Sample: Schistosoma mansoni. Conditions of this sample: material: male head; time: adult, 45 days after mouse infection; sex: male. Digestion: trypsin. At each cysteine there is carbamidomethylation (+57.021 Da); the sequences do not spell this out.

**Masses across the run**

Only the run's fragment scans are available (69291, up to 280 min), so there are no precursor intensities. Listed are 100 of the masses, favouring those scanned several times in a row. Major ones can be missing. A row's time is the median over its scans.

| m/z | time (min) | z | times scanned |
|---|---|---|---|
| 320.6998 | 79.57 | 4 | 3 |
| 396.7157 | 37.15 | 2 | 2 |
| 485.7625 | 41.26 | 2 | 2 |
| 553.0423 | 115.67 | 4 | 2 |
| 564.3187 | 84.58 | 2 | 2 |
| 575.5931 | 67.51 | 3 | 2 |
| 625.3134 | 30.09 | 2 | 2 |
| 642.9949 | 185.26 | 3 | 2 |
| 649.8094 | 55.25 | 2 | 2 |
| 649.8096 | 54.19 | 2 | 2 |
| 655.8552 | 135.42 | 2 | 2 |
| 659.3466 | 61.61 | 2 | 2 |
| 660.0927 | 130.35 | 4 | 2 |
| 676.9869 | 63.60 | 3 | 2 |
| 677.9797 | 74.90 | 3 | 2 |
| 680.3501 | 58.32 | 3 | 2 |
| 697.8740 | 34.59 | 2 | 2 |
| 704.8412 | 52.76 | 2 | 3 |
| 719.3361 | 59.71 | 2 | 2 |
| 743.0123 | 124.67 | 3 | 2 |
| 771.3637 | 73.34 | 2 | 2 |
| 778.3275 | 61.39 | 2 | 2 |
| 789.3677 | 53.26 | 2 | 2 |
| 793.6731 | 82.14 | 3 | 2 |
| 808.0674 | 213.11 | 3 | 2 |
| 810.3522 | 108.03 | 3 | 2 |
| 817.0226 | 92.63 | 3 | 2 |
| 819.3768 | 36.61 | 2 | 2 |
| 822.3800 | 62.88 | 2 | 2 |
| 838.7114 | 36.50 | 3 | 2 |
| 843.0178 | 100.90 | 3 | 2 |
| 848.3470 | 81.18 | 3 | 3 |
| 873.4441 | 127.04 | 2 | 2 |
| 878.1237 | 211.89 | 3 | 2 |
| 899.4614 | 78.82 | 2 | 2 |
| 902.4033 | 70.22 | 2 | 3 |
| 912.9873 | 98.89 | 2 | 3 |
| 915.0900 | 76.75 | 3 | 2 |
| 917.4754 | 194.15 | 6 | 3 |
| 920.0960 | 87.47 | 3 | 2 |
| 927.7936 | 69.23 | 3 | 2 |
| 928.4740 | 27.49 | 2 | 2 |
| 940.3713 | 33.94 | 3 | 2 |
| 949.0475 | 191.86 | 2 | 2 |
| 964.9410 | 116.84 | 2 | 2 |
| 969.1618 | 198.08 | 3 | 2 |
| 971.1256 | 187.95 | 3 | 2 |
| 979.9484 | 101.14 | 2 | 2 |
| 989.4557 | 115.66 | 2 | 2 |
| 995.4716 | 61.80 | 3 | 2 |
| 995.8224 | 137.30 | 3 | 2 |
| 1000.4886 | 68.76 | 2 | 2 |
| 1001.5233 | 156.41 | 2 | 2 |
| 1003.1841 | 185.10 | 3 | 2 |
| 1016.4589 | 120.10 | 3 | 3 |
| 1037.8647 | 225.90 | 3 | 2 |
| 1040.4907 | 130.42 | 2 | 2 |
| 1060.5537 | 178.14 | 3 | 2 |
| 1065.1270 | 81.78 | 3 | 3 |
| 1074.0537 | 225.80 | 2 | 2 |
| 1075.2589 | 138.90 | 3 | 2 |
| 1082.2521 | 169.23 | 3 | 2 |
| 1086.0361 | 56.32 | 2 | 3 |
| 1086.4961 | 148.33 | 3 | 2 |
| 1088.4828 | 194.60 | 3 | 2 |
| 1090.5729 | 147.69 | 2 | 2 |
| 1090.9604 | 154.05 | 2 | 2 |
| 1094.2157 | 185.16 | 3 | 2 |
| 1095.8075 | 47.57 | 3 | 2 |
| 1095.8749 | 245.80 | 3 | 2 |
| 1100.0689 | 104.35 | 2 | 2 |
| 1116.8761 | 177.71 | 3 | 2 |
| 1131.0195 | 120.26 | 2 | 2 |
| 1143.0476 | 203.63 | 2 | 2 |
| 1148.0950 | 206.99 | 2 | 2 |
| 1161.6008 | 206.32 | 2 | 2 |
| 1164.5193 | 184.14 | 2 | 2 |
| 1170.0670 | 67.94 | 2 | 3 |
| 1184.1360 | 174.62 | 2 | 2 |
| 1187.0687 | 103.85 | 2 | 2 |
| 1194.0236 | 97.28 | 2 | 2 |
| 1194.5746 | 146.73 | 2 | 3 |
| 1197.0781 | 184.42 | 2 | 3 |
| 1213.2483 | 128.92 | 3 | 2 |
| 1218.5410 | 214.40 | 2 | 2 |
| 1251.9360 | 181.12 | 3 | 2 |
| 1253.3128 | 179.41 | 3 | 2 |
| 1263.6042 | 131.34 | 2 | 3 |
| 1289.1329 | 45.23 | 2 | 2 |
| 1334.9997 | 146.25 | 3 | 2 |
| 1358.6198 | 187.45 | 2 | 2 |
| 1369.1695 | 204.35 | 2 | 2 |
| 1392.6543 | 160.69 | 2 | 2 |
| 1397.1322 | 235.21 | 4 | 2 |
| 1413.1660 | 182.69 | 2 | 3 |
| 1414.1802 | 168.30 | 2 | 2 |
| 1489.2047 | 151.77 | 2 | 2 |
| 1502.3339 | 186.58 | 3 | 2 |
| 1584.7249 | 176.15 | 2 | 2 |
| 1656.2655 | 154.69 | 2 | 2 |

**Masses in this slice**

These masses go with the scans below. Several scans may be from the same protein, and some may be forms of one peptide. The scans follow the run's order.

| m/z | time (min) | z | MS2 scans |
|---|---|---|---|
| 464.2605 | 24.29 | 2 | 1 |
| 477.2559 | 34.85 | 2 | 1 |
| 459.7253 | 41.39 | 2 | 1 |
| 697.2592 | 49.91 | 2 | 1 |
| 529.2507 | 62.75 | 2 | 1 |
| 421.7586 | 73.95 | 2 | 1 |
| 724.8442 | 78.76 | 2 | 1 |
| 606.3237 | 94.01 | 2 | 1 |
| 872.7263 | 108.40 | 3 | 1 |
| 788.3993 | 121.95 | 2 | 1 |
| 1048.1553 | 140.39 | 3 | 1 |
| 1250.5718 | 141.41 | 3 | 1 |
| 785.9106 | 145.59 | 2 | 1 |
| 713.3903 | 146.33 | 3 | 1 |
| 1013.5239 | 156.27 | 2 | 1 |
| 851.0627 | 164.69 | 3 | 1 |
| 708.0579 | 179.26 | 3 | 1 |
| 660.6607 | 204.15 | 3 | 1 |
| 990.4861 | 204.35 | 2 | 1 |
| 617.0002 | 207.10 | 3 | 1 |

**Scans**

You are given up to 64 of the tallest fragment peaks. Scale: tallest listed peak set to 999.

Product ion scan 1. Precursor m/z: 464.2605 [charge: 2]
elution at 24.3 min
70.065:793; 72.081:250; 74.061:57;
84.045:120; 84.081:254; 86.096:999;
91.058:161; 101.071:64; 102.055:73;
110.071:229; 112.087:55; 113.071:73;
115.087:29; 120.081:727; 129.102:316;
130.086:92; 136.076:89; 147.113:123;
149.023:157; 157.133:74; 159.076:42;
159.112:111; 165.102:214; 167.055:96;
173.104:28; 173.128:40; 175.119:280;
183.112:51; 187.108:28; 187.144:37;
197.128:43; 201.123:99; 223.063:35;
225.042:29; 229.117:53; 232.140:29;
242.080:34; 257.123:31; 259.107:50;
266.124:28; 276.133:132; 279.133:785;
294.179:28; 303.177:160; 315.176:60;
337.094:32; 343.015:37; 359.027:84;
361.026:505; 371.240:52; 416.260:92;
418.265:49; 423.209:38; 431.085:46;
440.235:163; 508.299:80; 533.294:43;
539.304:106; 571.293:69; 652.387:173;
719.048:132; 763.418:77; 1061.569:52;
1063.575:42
Candidates:
1. FQLVHQR: 99%
What each peak is: 72.08: Imm-V; 84.05: Imm-Q-NH3; 86.10: Imm-L/I; 101.07: Imm-Q; 110.07: Imm-H; 112.09: Imm-R-NH3; 120.08: Imm-F; 175.12: y1; 259.11: b2-NH3; 276.13: b2; 303.18: y2; 423.21: y3-NH3; 440.24: y3; 539.30: y4; 652.39: y5; 763.42: y6-NH3

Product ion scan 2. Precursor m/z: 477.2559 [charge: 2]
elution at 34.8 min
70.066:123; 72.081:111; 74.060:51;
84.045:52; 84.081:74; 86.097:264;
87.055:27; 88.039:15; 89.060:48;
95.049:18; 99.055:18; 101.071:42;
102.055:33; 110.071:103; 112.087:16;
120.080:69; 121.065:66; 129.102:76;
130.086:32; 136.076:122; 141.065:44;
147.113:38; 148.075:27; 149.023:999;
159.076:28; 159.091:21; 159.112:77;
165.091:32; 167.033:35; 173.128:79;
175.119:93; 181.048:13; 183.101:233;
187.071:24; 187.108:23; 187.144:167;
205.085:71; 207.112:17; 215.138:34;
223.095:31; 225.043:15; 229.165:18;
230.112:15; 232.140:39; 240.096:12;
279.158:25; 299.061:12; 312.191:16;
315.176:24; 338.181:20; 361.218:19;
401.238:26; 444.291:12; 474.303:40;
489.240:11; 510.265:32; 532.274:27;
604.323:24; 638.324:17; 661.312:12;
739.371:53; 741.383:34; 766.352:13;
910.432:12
Candidates:
1. TLTQTFSR: 99%
What each peak is: 74.06: a1; 84.05: Imm-Q-NH3; 86.10: Imm-L/I; 101.07: Imm-Q; 112.09: Imm-R-NH3; 120.08: Imm-F; 175.12: y1; 187.14: a2; 215.14: b2; 510.27: y4; 638.32: y5; 739.37: y6

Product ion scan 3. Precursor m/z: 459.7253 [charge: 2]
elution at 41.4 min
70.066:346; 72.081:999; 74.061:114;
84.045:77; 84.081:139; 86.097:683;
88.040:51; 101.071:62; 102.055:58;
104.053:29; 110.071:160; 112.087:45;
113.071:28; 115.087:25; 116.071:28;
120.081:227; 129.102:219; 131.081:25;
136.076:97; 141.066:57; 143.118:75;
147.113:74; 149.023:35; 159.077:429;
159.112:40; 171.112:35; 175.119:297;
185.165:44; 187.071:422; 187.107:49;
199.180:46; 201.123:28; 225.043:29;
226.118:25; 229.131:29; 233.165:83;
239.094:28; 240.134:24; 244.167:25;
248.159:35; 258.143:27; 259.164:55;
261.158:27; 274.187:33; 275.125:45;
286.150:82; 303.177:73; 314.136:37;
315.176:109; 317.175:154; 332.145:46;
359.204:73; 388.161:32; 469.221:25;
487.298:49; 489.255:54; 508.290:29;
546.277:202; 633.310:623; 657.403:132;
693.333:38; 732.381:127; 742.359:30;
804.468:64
Candidates:
1. DAVSGWGAR: 99%
What each peak is: 72.08: Imm-V; 88.04: a1; 112.09: Imm-R-NH3; 143.12: internal AV-CO; 159.08: a2; 159.11: internal VS-CO; 171.11: internal AV; 175.12: y1; 187.07: b2; 187.11: internal VS; 229.13: y2-NH3; 258.14: a3; 286.15: y3-NH3; 303.18: y3; 388.16: internal SGWG; 489.26: y4; 546.28: y5; 633.31: y6; 732.38: y7

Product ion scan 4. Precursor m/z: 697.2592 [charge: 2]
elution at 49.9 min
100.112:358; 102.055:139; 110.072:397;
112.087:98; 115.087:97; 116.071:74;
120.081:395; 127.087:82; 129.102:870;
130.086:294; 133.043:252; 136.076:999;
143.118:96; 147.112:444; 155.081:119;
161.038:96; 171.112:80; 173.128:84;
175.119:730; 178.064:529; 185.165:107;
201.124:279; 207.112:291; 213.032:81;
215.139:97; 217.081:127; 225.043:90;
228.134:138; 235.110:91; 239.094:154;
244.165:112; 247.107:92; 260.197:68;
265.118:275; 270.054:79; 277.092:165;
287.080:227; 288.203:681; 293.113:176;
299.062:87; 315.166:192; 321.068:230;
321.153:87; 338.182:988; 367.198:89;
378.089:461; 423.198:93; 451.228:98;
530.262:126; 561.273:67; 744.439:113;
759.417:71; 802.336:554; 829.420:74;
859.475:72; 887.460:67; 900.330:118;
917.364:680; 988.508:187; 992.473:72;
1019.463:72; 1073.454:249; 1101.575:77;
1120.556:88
Candidates:
1. CCGVN[+0.9840]GYEDYR: 99%
What each peak is: 102.06: Imm-E; 112.09: Imm-R-NH3; 133.04: a1; 136.08: Imm-Y; 175.12: y1; 321.07: b2; 321.15: y2-NH3; 338.18: y2; 378.09: b3; 802.34: y6; 900.33: y7-NH3; 917.36: y7; 1073.45: y9

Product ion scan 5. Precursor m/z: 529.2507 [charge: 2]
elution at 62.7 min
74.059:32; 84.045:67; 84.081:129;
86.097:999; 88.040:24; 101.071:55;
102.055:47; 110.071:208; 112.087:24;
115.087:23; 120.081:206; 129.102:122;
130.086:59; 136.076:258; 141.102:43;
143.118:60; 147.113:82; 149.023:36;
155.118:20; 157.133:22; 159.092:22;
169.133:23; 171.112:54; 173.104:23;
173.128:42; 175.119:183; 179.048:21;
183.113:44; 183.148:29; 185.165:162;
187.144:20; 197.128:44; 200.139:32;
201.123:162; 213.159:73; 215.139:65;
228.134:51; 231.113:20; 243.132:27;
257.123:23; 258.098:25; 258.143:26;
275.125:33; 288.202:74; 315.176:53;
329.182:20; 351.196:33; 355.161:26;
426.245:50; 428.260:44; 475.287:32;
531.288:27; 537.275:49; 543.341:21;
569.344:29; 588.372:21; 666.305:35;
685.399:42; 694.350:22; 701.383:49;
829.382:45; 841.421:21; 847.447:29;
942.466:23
Candidates:
1. DLYEQYAR: 50%
What each peak is: 84.05: Imm-E-H2O; 86.10: Imm-L/I; 88.04: a1; 101.07: Imm-Q; 102.06: Imm-E; 112.09: Imm-R-NH3; 136.08: Imm-Y; 175.12: y1; 201.12: a2; 537.28: y4; 829.38: y6; 942.47: y7

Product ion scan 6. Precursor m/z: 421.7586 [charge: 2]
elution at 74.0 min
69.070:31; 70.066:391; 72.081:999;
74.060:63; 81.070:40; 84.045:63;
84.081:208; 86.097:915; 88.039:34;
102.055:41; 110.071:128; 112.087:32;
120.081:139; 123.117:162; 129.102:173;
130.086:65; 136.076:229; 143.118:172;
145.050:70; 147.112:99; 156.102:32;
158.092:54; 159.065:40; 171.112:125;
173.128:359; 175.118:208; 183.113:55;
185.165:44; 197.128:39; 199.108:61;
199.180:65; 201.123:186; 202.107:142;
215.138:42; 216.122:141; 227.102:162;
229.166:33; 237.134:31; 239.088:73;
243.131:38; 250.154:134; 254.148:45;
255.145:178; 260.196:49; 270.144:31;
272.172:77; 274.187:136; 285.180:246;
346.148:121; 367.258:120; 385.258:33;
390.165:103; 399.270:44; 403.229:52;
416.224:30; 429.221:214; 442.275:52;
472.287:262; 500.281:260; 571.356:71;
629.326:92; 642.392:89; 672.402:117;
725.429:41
Candidates:
1. VATVSLPR: 80%
What each peak is: 70.07: Imm-P; 72.08: Imm-V; 74.06: Imm-T; 86.10: Imm-L/I; 112.09: Imm-R-NH3; 143.12: a2; 158.09: y1-NH3; 171.11: b2; 173.13: internal TV-CO; 175.12: y1; 183.11: internal TV-H2O; 201.12: internal TV; 254.15: b3-H2O; 255.15: y2-NH3; 272.17: y2; 385.26: y3; 472.29: y4; 672.40: y6; 725.43: y7-H2O

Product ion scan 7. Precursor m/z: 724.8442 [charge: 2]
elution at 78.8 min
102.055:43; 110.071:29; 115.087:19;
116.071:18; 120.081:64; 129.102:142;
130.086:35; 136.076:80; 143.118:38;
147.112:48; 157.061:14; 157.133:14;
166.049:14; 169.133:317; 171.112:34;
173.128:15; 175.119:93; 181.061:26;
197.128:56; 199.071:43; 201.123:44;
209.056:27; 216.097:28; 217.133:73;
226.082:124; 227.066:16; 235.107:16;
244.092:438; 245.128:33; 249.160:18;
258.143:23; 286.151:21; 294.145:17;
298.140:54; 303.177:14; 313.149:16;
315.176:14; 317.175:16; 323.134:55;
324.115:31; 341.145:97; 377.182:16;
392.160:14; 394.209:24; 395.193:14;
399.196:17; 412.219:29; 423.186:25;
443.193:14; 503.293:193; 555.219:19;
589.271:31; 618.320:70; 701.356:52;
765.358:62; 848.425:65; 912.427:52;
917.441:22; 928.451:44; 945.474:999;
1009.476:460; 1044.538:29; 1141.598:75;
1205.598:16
Candidates:
1. ENPVPFM[+15.9949]DSIQR: 99%
What each peak is: 102.06: a1; 120.08: Imm-F; 169.13: internal PV-CO; 173.13: internal SI-CO; 175.12: y1; 197.13: internal PV; 201.12: internal SI; 216.10: a2; 217.13: internal PF-CO; 226.08: b2-H2O; 227.07: b2-NH3; 244.09: b2; 245.13: internal PF; 286.15: y2-NH3; 303.18: y2; 313.15: a3; 323.13: b3-H2O; 341.15: b3; 392.16: internal PFM[+15.9949]; 423.19: b4-NH3; 503.29: y4; 618.32: y5; 701.36: y6-CH4SO; 765.36: y6; 848.43: y7-CH4SO; 912.43: y7; 945.47: y8-CH4SO; 1009.48: y8; 1141.60: y10-CH4SO; 1205.60: y10

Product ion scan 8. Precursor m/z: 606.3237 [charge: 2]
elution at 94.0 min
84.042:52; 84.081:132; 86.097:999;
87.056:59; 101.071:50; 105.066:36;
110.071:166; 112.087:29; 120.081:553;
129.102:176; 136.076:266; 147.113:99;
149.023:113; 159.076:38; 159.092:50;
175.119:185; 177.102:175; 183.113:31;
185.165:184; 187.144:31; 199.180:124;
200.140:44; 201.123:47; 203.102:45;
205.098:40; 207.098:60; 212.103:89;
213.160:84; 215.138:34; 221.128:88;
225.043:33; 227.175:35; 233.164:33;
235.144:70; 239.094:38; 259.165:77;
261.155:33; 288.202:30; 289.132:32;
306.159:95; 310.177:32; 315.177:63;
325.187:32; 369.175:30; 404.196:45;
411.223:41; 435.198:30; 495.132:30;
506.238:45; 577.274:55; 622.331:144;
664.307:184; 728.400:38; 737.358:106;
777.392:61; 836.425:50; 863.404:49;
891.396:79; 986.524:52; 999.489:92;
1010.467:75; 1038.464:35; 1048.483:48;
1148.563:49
Candidates:
1. LVYVDGLNYR: 99%
What each peak is: 86.10: Imm-L/I; 87.06: Imm-N; 112.09: Imm-R-NH3; 136.08: Imm-Y; 175.12: y1; 185.17: a2; 213.16: b2; 435.20: y3-NH3; 622.33: y5; 737.36: y6; 836.43: y7; 999.49: y8

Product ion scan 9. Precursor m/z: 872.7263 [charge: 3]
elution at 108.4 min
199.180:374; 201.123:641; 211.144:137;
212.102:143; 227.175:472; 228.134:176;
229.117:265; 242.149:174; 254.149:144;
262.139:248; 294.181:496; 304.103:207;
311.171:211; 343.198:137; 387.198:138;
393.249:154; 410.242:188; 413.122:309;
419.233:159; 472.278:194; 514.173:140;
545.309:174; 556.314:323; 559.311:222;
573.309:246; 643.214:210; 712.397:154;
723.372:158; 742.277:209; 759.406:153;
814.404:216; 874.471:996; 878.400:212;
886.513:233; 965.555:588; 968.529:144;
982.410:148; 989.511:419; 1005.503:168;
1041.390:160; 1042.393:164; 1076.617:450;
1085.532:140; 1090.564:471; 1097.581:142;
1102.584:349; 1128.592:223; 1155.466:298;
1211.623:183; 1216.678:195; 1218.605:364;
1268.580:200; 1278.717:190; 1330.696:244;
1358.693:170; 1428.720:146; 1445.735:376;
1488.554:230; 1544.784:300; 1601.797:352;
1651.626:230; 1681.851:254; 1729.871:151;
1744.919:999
Candidates:
1. DCHTEVYCGTHQYPGVGVYVFK: 90%
What each peak is: 294.18: y2; 393.25: y3; 413.12: b3; 514.17: b4; 556.31: y4; 643.21: b5; 712.40: y6; 742.28: b6; 965.56: y9; 1128.59: y10; 1488.55: b12; 1651.63: b13

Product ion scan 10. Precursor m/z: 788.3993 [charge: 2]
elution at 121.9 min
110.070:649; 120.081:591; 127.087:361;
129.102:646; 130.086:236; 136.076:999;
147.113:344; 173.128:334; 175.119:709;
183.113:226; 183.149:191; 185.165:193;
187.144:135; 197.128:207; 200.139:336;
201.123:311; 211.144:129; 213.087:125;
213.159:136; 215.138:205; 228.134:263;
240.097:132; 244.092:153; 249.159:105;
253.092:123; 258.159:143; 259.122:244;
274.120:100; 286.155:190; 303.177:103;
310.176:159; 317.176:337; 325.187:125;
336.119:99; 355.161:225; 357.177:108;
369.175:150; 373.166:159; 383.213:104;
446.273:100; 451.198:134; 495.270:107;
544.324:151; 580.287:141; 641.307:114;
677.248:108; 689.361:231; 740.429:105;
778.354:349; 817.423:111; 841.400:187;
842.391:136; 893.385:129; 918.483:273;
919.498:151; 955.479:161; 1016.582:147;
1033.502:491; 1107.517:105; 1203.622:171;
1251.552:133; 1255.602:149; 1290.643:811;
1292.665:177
Candidates:
1. VWSGIDTCIQLAGR: 99%
What each peak is: 175.12: y1; 258.16: a2; 286.16: b2; 303.18: y3; 544.32: y5; 817.42: y7; 918.48: y8; 1033.50: y9; 1203.62: y11; 1255.60: b11-H2O; 1290.64: y12

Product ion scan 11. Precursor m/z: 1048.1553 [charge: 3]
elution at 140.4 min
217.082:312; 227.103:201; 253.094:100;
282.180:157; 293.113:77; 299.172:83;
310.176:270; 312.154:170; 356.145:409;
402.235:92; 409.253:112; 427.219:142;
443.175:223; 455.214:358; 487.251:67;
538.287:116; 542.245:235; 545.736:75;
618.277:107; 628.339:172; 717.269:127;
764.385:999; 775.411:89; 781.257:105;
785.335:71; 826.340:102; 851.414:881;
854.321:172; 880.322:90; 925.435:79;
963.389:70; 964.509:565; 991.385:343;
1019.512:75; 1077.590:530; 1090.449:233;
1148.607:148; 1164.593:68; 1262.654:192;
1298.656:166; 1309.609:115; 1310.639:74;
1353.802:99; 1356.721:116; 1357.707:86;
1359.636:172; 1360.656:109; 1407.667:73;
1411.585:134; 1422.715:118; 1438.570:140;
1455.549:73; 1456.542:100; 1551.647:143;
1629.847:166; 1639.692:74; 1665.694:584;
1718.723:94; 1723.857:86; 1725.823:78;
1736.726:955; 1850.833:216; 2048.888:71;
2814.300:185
Candidates:
1. ESIPIACCDHHVSTCLNALLSPEEVYK: 90%
What each peak is: 217.08: b2; 282.18: internal PIA; 299.17: internal LNA; 310.18: y2; 312.15: b3-H2O; 356.15: internal PEE; 427.22: b4; 443.18: internal SPEE; 455.21: internal PEEV; 538.29: y4; 618.28: internal PEEVY; 717.27: internal PIACCD; 764.39: y6; 851.41: y7; 964.51: y8; 1077.59: y9; 1148.61: y10; 1262.65: y11; 1723.86: y15; 2048.89: b18-NH3

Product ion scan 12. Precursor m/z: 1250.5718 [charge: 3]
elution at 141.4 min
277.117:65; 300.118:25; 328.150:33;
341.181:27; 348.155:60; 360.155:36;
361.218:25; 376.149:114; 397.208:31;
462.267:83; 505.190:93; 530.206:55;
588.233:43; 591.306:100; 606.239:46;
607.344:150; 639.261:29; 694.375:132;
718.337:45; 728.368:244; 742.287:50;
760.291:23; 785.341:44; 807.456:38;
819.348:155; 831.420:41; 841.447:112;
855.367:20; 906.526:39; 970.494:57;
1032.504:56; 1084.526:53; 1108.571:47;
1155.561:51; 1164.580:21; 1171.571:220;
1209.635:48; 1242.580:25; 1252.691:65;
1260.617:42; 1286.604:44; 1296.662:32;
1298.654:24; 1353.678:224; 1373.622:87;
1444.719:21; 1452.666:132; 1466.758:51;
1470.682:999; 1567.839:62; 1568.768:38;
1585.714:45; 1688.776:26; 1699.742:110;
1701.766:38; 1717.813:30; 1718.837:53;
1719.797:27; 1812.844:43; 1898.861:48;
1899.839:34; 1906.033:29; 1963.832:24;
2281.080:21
Candidates:
1. [+42.0106]-GEFETNVSNPDKFETLSLNDPSDSNEIHETSVR: 99%
What each peak is: 277.12: internal EF; 300.12: internal DPS; 341.18: internal PDK; 348.16: a3; 361.22: y3; 376.15: b3; 462.27: y4; 505.19: b4; 588.23: b5-H2O; 591.31: y5; 606.24: b5; 718.34: internal PDKFET; 728.37: y6; 819.35: b7; 841.45: y7; 970.49: y8; 1084.53: y9; 1171.57: y10; 1286.60: y11; 1373.62: y12; 1452.67: y13-H2O; 1470.68: y13; 1585.71: y14; 1699.74: y15; 1812.84: y16; 1899.84: y17

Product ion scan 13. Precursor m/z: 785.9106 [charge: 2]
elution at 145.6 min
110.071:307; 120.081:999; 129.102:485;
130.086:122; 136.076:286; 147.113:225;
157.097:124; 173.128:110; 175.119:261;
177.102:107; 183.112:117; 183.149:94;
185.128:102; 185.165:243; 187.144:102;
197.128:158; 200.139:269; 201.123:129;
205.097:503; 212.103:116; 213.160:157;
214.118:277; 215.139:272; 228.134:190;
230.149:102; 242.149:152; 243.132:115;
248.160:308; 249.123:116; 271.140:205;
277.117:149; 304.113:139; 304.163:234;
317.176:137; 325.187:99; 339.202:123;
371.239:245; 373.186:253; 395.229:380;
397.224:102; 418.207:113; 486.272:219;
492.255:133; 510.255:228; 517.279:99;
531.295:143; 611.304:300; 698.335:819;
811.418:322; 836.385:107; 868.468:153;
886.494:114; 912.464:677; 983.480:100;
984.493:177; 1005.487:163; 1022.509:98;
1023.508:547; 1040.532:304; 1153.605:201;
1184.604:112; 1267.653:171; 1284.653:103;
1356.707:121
Candidates:
1. FGVNLQTISTDFTK: 99%
What each peak is: 120.08: Imm-F; 129.10: y1-H2O; 130.09: y1-NH3; 147.11: y1; 157.10: internal GV; 173.13: internal IS-CO; 177.10: a2; 183.11: internal IS-H2O; 187.14: internal TI-CO; 197.13: internal TI-H2O; 200.14: internal NL-CO; 201.12: internal IS; 205.10: b2; 214.12: internal VN; 215.14: internal TI; 228.13: internal NL; 230.15: y2-H2O; 242.15: internal LQ; 248.16: y2; 249.12: internal FT; 271.14: internal GVN; 304.11: internal STD; 304.16: b3; 395.23: y3; 418.21: b4; 510.26: y4; 531.30: b5; 611.30: y5; 698.34: y6; 811.42: y7; 912.46: y8; 1022.51: y9-H2O; 1023.51: y9-NH3; 1040.53: y9; 1153.61: y10; 1267.65: y11

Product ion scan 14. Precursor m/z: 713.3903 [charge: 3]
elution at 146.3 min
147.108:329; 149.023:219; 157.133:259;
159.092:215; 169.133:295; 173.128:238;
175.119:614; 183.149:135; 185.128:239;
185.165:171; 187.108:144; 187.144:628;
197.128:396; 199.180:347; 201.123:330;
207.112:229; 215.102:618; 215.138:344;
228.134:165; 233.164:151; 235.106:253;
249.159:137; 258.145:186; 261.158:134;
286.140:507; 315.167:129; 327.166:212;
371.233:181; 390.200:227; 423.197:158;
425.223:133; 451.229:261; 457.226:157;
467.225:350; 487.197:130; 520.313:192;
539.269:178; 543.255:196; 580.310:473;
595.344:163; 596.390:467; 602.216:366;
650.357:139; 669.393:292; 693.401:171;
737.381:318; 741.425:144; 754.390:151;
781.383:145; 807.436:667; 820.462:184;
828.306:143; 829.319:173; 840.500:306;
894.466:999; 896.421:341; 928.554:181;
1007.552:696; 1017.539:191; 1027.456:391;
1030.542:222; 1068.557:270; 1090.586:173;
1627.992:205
Candidates:
1. TIKPQTITTM[+15.9949]LSNLLYER: 99%
What each peak is: 175.12: y1; 187.14: a2; 197.13: b2-H2O; 215.14: b2; 315.17: internal LSN; 327.17: internal PQT; 467.23: y3; 580.31: y4; 669.39: b6; 807.44: y6; 894.47: y7; 1007.55: y8; 1090.59: y9-CH4SO

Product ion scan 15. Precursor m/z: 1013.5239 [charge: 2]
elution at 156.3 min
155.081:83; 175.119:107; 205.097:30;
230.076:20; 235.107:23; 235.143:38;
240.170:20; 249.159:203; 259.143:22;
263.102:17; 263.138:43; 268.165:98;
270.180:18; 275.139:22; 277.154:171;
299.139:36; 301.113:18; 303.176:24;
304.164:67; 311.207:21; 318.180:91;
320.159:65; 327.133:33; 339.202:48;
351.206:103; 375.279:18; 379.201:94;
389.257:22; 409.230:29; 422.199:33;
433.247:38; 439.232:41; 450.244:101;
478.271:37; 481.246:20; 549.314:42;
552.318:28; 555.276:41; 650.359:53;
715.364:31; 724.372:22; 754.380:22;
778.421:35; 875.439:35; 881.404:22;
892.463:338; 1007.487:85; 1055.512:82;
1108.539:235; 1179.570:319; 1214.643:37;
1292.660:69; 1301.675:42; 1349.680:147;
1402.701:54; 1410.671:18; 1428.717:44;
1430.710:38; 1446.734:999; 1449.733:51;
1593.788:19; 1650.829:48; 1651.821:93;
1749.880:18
Candidates:
1. LYVGFPGLATDNQTVFQR: 99%
What each peak is: 155.08: internal PG; 175.12: y1; 205.10: internal GF; 230.08: internal DN; 235.14: internal YV-CO; 249.16: a2; 259.14: b2-H2O; 263.14: internal YV; 268.17: internal PGL; 277.15: b2; 303.18: y2; 304.16: internal VGF; 320.16: internal YVG; 339.20: internal PGLA; 433.25: b4; 450.24: y3; 549.31: y4; 555.28: internal PGLATD; 650.36: y5; 715.36: y13-NH3^2; 778.42: y6; 875.44: y16^2; 892.46: y7; 1007.49: y8; 1108.54: y9; 1179.57: y10; 1292.66: y11; 1349.68: y12; 1428.72: y13-H2O; 1446.73: y13; 1593.79: y14; 1650.83: y15; 1651.82: y15 13C; 1749.88: y16

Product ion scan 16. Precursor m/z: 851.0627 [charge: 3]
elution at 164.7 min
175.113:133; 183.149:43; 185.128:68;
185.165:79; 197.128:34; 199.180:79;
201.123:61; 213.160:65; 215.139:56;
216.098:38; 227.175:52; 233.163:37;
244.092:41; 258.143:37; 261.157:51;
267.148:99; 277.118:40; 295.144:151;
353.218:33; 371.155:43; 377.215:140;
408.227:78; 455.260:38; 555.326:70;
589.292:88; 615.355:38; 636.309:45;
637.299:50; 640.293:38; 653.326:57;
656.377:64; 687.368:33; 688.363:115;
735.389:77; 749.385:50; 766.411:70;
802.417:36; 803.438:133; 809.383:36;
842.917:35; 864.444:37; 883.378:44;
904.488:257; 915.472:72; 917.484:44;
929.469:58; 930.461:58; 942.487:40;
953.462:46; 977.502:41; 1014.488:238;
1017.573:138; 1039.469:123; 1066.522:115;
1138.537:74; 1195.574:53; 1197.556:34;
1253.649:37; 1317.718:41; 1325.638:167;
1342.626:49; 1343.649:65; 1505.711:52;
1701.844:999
Candidates:
1. ALITEM[+15.9949]QDQYFEHYLSEVYR: 90%
What each peak is: 185.13: b2; 589.29: y9-H2O^2; 636.31: y5-NH3; 653.33: y5; 749.39: y6-NH3; 766.41: y6; 929.47: y7; 1066.52: y8; 1195.57: y9; 1325.64: y10-NH3; 1342.63: y10; 1505.71: y11

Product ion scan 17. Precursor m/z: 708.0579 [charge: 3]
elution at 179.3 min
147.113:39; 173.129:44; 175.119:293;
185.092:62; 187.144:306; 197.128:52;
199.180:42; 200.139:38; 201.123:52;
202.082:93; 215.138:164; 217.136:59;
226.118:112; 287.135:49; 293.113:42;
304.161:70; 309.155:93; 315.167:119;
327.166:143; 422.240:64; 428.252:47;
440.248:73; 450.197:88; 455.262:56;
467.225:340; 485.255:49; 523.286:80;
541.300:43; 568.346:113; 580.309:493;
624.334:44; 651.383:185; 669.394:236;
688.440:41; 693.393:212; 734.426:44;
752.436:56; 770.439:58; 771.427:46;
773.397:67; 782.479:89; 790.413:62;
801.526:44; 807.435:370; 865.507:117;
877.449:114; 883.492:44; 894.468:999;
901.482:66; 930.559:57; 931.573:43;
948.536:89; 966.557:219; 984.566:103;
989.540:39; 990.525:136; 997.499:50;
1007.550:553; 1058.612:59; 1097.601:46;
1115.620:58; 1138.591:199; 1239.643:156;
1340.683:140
Against scan 14, this peptide measures about 16.00 Da lighter. Recurring here: that scan's b2, b6, y1, y3, y4, y6, y7 and y8.
Candidates:
1. TIKPQTITTMLSNLLYER: 99%
What each peak is: 173.13: internal LS-CO; 175.12: y1; 187.14: a2; 197.13: b2-H2O; 201.12: internal LS; 202.08: internal SN; 215.14: b2; 226.12: internal PQ; 287.14: y2-NH3; 293.11: internal YE; 304.16: y2; 309.16: internal PQT-H2O; 315.17: internal LSN; 327.17: internal PQT; 428.25: internal LSNL; 440.25: internal PQTI; 450.20: y3-NH3; 455.26: internal KPQT; 467.23: y3; 541.30: internal PQTIT; 568.35: b5; 580.31: y4; 651.38: b6-H2O; 669.39: b6; 693.39: y5; 782.48: b7; 790.41: y6-NH3; 807.44: y6; 865.51: b8-H2O; 877.45: y7-NH3; 894.47: y7; 966.56: b9-H2O; 984.57: b9; 989.54: y8-H2O; 990.53: y8-NH3; 1007.55: y8; 1097.60: b10-H2O; 1115.62: b10; 1138.59: y9; 1239.64: y10; 1340.68: y11

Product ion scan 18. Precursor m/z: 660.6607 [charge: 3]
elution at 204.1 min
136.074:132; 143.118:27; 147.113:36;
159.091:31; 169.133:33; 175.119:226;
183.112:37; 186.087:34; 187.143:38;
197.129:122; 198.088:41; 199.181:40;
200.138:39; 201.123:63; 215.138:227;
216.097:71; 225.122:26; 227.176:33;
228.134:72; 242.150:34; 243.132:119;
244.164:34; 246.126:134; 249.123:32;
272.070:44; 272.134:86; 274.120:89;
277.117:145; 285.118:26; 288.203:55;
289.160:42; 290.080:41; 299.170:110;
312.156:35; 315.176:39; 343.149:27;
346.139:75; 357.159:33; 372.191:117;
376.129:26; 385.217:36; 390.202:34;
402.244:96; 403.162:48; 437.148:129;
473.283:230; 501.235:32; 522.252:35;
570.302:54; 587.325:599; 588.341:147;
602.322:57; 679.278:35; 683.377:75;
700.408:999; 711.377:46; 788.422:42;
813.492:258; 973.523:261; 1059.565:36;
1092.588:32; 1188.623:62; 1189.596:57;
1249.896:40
Candidates:
1. ELFECISQCILNALNR: 99%
What each peak is: 175.12: y1; 183.11: internal IS-H2O; 186.09: internal NA; 198.09: internal SQ-H2O; 199.18: internal IL-CO; 200.14: internal LN-CO; 201.12: internal IS; 215.14: a2; 216.10: internal SQ; 225.12: b2-H2O; 227.18: internal IL; 228.13: internal LN; 243.13: b2; 246.13: internal CI-CO; 249.12: internal FE-CO; 272.07: internal EC-H2O; 272.13: y2-NH3; 274.12: internal CI; 277.12: internal FE; 289.16: y2; 290.08: internal EC; 299.17: internal LNA; 372.19: b3-H2O; 376.13: internal SQC; 385.22: y3-NH3; 390.20: b3; 402.24: y3; 403.16: internal ECI; 437.15: internal FEC; 473.28: y4; 501.24: b4-H2O; 570.30: y5-NH3; 587.33: y5; 679.28: b5; 683.38: y6-NH3; 700.41: y6; 813.49: y7; 973.52: y8; 1188.62: y10

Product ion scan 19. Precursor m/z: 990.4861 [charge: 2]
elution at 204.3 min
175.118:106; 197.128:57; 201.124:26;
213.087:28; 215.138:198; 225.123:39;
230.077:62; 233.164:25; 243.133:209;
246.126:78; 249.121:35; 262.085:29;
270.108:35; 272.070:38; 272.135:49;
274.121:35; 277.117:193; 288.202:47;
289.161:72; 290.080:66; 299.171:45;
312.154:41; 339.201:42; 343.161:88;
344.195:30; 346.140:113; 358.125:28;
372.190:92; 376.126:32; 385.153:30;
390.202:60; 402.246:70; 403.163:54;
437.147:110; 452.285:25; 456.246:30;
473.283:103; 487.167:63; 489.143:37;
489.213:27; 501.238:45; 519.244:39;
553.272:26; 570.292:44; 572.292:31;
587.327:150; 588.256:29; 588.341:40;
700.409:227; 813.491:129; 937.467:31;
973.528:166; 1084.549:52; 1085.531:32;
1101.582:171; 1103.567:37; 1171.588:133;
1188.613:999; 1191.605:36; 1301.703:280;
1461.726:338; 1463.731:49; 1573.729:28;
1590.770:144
The same neutral mass as scan 18, in a different charge state and at about the same time. Recurring here: scan 18's y2, y3, y4, y5, y6, y7, y8 and y10.
Candidates:
1. ELFECISQCILNALNR: 99%
What each peak is: 175.12: y1; 201.12: internal IS; 215.14: a2; 225.12: b2-H2O; 243.13: b2; 246.13: internal CI-CO; 249.12: internal FE-CO; 262.09: internal EC-CO; 272.07: internal EC-H2O; 272.14: y2-NH3; 274.12: internal CI; 277.12: internal FE; 289.16: y2; 290.08: internal EC; 299.17: internal LNA; 372.19: b3-H2O; 376.13: internal SQC; 385.15: internal ECI-H2O; 390.20: b3; 402.25: y3; 403.16: internal ECI; 437.15: internal FEC; 473.28: y4; 489.21: internal CISQ; 501.24: b4-H2O; 519.24: b4; 587.33: y5; 700.41: y6; 813.49: y7; 973.53: y8; 1084.55: y9-NH3; 1101.58: y9; 1171.59: y10-NH3; 1188.61: y10; 1301.70: y11; 1461.73: y12; 1590.77: y13

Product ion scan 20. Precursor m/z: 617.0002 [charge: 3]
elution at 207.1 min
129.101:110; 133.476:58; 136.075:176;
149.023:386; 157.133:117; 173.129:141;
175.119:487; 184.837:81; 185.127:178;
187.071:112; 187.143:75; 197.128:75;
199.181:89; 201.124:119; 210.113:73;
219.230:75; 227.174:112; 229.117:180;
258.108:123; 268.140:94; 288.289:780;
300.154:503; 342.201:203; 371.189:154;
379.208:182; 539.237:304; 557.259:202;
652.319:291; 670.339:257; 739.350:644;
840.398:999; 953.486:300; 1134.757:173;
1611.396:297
Candidates:
1. IADAAIDLLLTSICFGR: 99%
What each peak is: 157.13: a2; 173.13: internal SI-CO; 175.12: y1; 185.13: b2; 187.07: internal AD; 199.18: internal LL-CO; 201.12: internal SI; 227.17: internal LL; 229.12: internal ID; 258.11: internal ADA; 300.15: b3; 342.20: internal IDL; 371.19: b4; 379.21: y3; 539.24: y4; 652.32: y5; 670.34: b7; 739.35: y6; 840.40: y7; 953.49: y8

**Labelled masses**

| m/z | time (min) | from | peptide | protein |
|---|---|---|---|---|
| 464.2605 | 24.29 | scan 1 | FQLVHQR | GOLD domain-containing protein (A0A5K4EUT3) |
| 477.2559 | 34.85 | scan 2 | TLTQTFSR | Acyl-CoA dehydrogenase (A0A3Q0KKH5) |
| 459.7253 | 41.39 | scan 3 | DAVSGWGAR | Proteasome subunit beta (G4LUJ6) |
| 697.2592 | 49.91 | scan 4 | CCGVN[+0.9840]GYEDYR | Tetraspanin (Q86D97) |
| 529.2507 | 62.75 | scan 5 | DLYEQYAR (only a guess) | GOLD domain-containing protein (A0A5K4EUT3), if the peptide is right |
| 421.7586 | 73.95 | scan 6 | VATVSLPR (uncertain) | Trypsin (P00761) of Sus scrofa, a contaminant, if the peptide is right |
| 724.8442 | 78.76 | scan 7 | ENPVPFM[+15.9949]DSIQR | Tetraspanin (Q86D97) |
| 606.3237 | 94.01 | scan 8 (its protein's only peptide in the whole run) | LVYVDGLNYR | Putative mitochondrial ribosomal protein L24 (A0A3Q0KEE9) (rests on one peptide) |
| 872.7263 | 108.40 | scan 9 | DCHTEVYCGTHQYPGVGVYVFK | GOLD domain-containing protein (A0A5K4EUT3) |
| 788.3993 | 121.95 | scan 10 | VWSGIDTCIQLAGR | Acyl-CoA dehydrogenase (A0A3Q0KKH5) |
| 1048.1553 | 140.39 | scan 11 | ESIPIACCDHHVSTCLNALLSPEEVYK | Tetraspanin (Q86D97) |
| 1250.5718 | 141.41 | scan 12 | [+42.0106]-GEFETNVSNPDKFETLSLNDPSDSNEIHETSVR | GOLD domain-containing protein (A0A5K4EUT3) |
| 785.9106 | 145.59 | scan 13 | FGVNLQTISTDFTK | Proteasome subunit beta (G4LUJ6) |
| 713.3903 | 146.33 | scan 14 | TIKPQTITTM[+15.9949]LSNLLYER | Proteasome subunit beta (G4LUJ6) |
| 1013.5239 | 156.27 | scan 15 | LYVGFPGLATDNQTVFQR | Proteasome subunit beta (G4LUJ6) |
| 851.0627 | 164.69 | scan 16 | ALITEM[+15.9949]QDQYFEHYLSEVYR | GOLD domain-containing protein (A0A5K4EUT3) |
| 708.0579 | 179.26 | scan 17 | TIKPQTITTMLSNLLYER | Proteasome subunit beta (G4LUJ6) |
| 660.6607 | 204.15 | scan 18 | ELFECISQCILNALNR | Proteasome subunit beta (G4LUJ6) |
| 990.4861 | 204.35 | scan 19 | ELFECISQCILNALNR | Proteasome subunit beta (G4LUJ6) |
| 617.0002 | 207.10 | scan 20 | IADAAIDLLLTSICFGR | Acyl-CoA dehydrogenase (A0A3Q0KKH5) |

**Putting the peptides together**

- Scans 1, 9, 12 and 16: 4 peptides of GOLD domain-containing protein (A0A5K4EUT3). These scans cover residues 2-34, 82-108 and 386-407 of its 428 residues. Scan 5 may belong here too.
- Scans 2, 10 and 20: 3 peptides of Acyl-CoA dehydrogenase (A0A3Q0KKH5). These scans cover residues 316-329, 472-488 and 505-512 of its 555 residues.
- Scans 3, 13, 14, 15, 17, 18 and 19: 5 peptides of Proteasome subunit beta (G4LUJ6). These scans cover residues 28-41, 49-66, 81-98 and 162-186 of its 205 residues.
- Scans 4, 7 and 11: 3 peptides of Tetraspanin (Q86D97). These scans cover residues 136-147 and 151-188 of its 247 residues.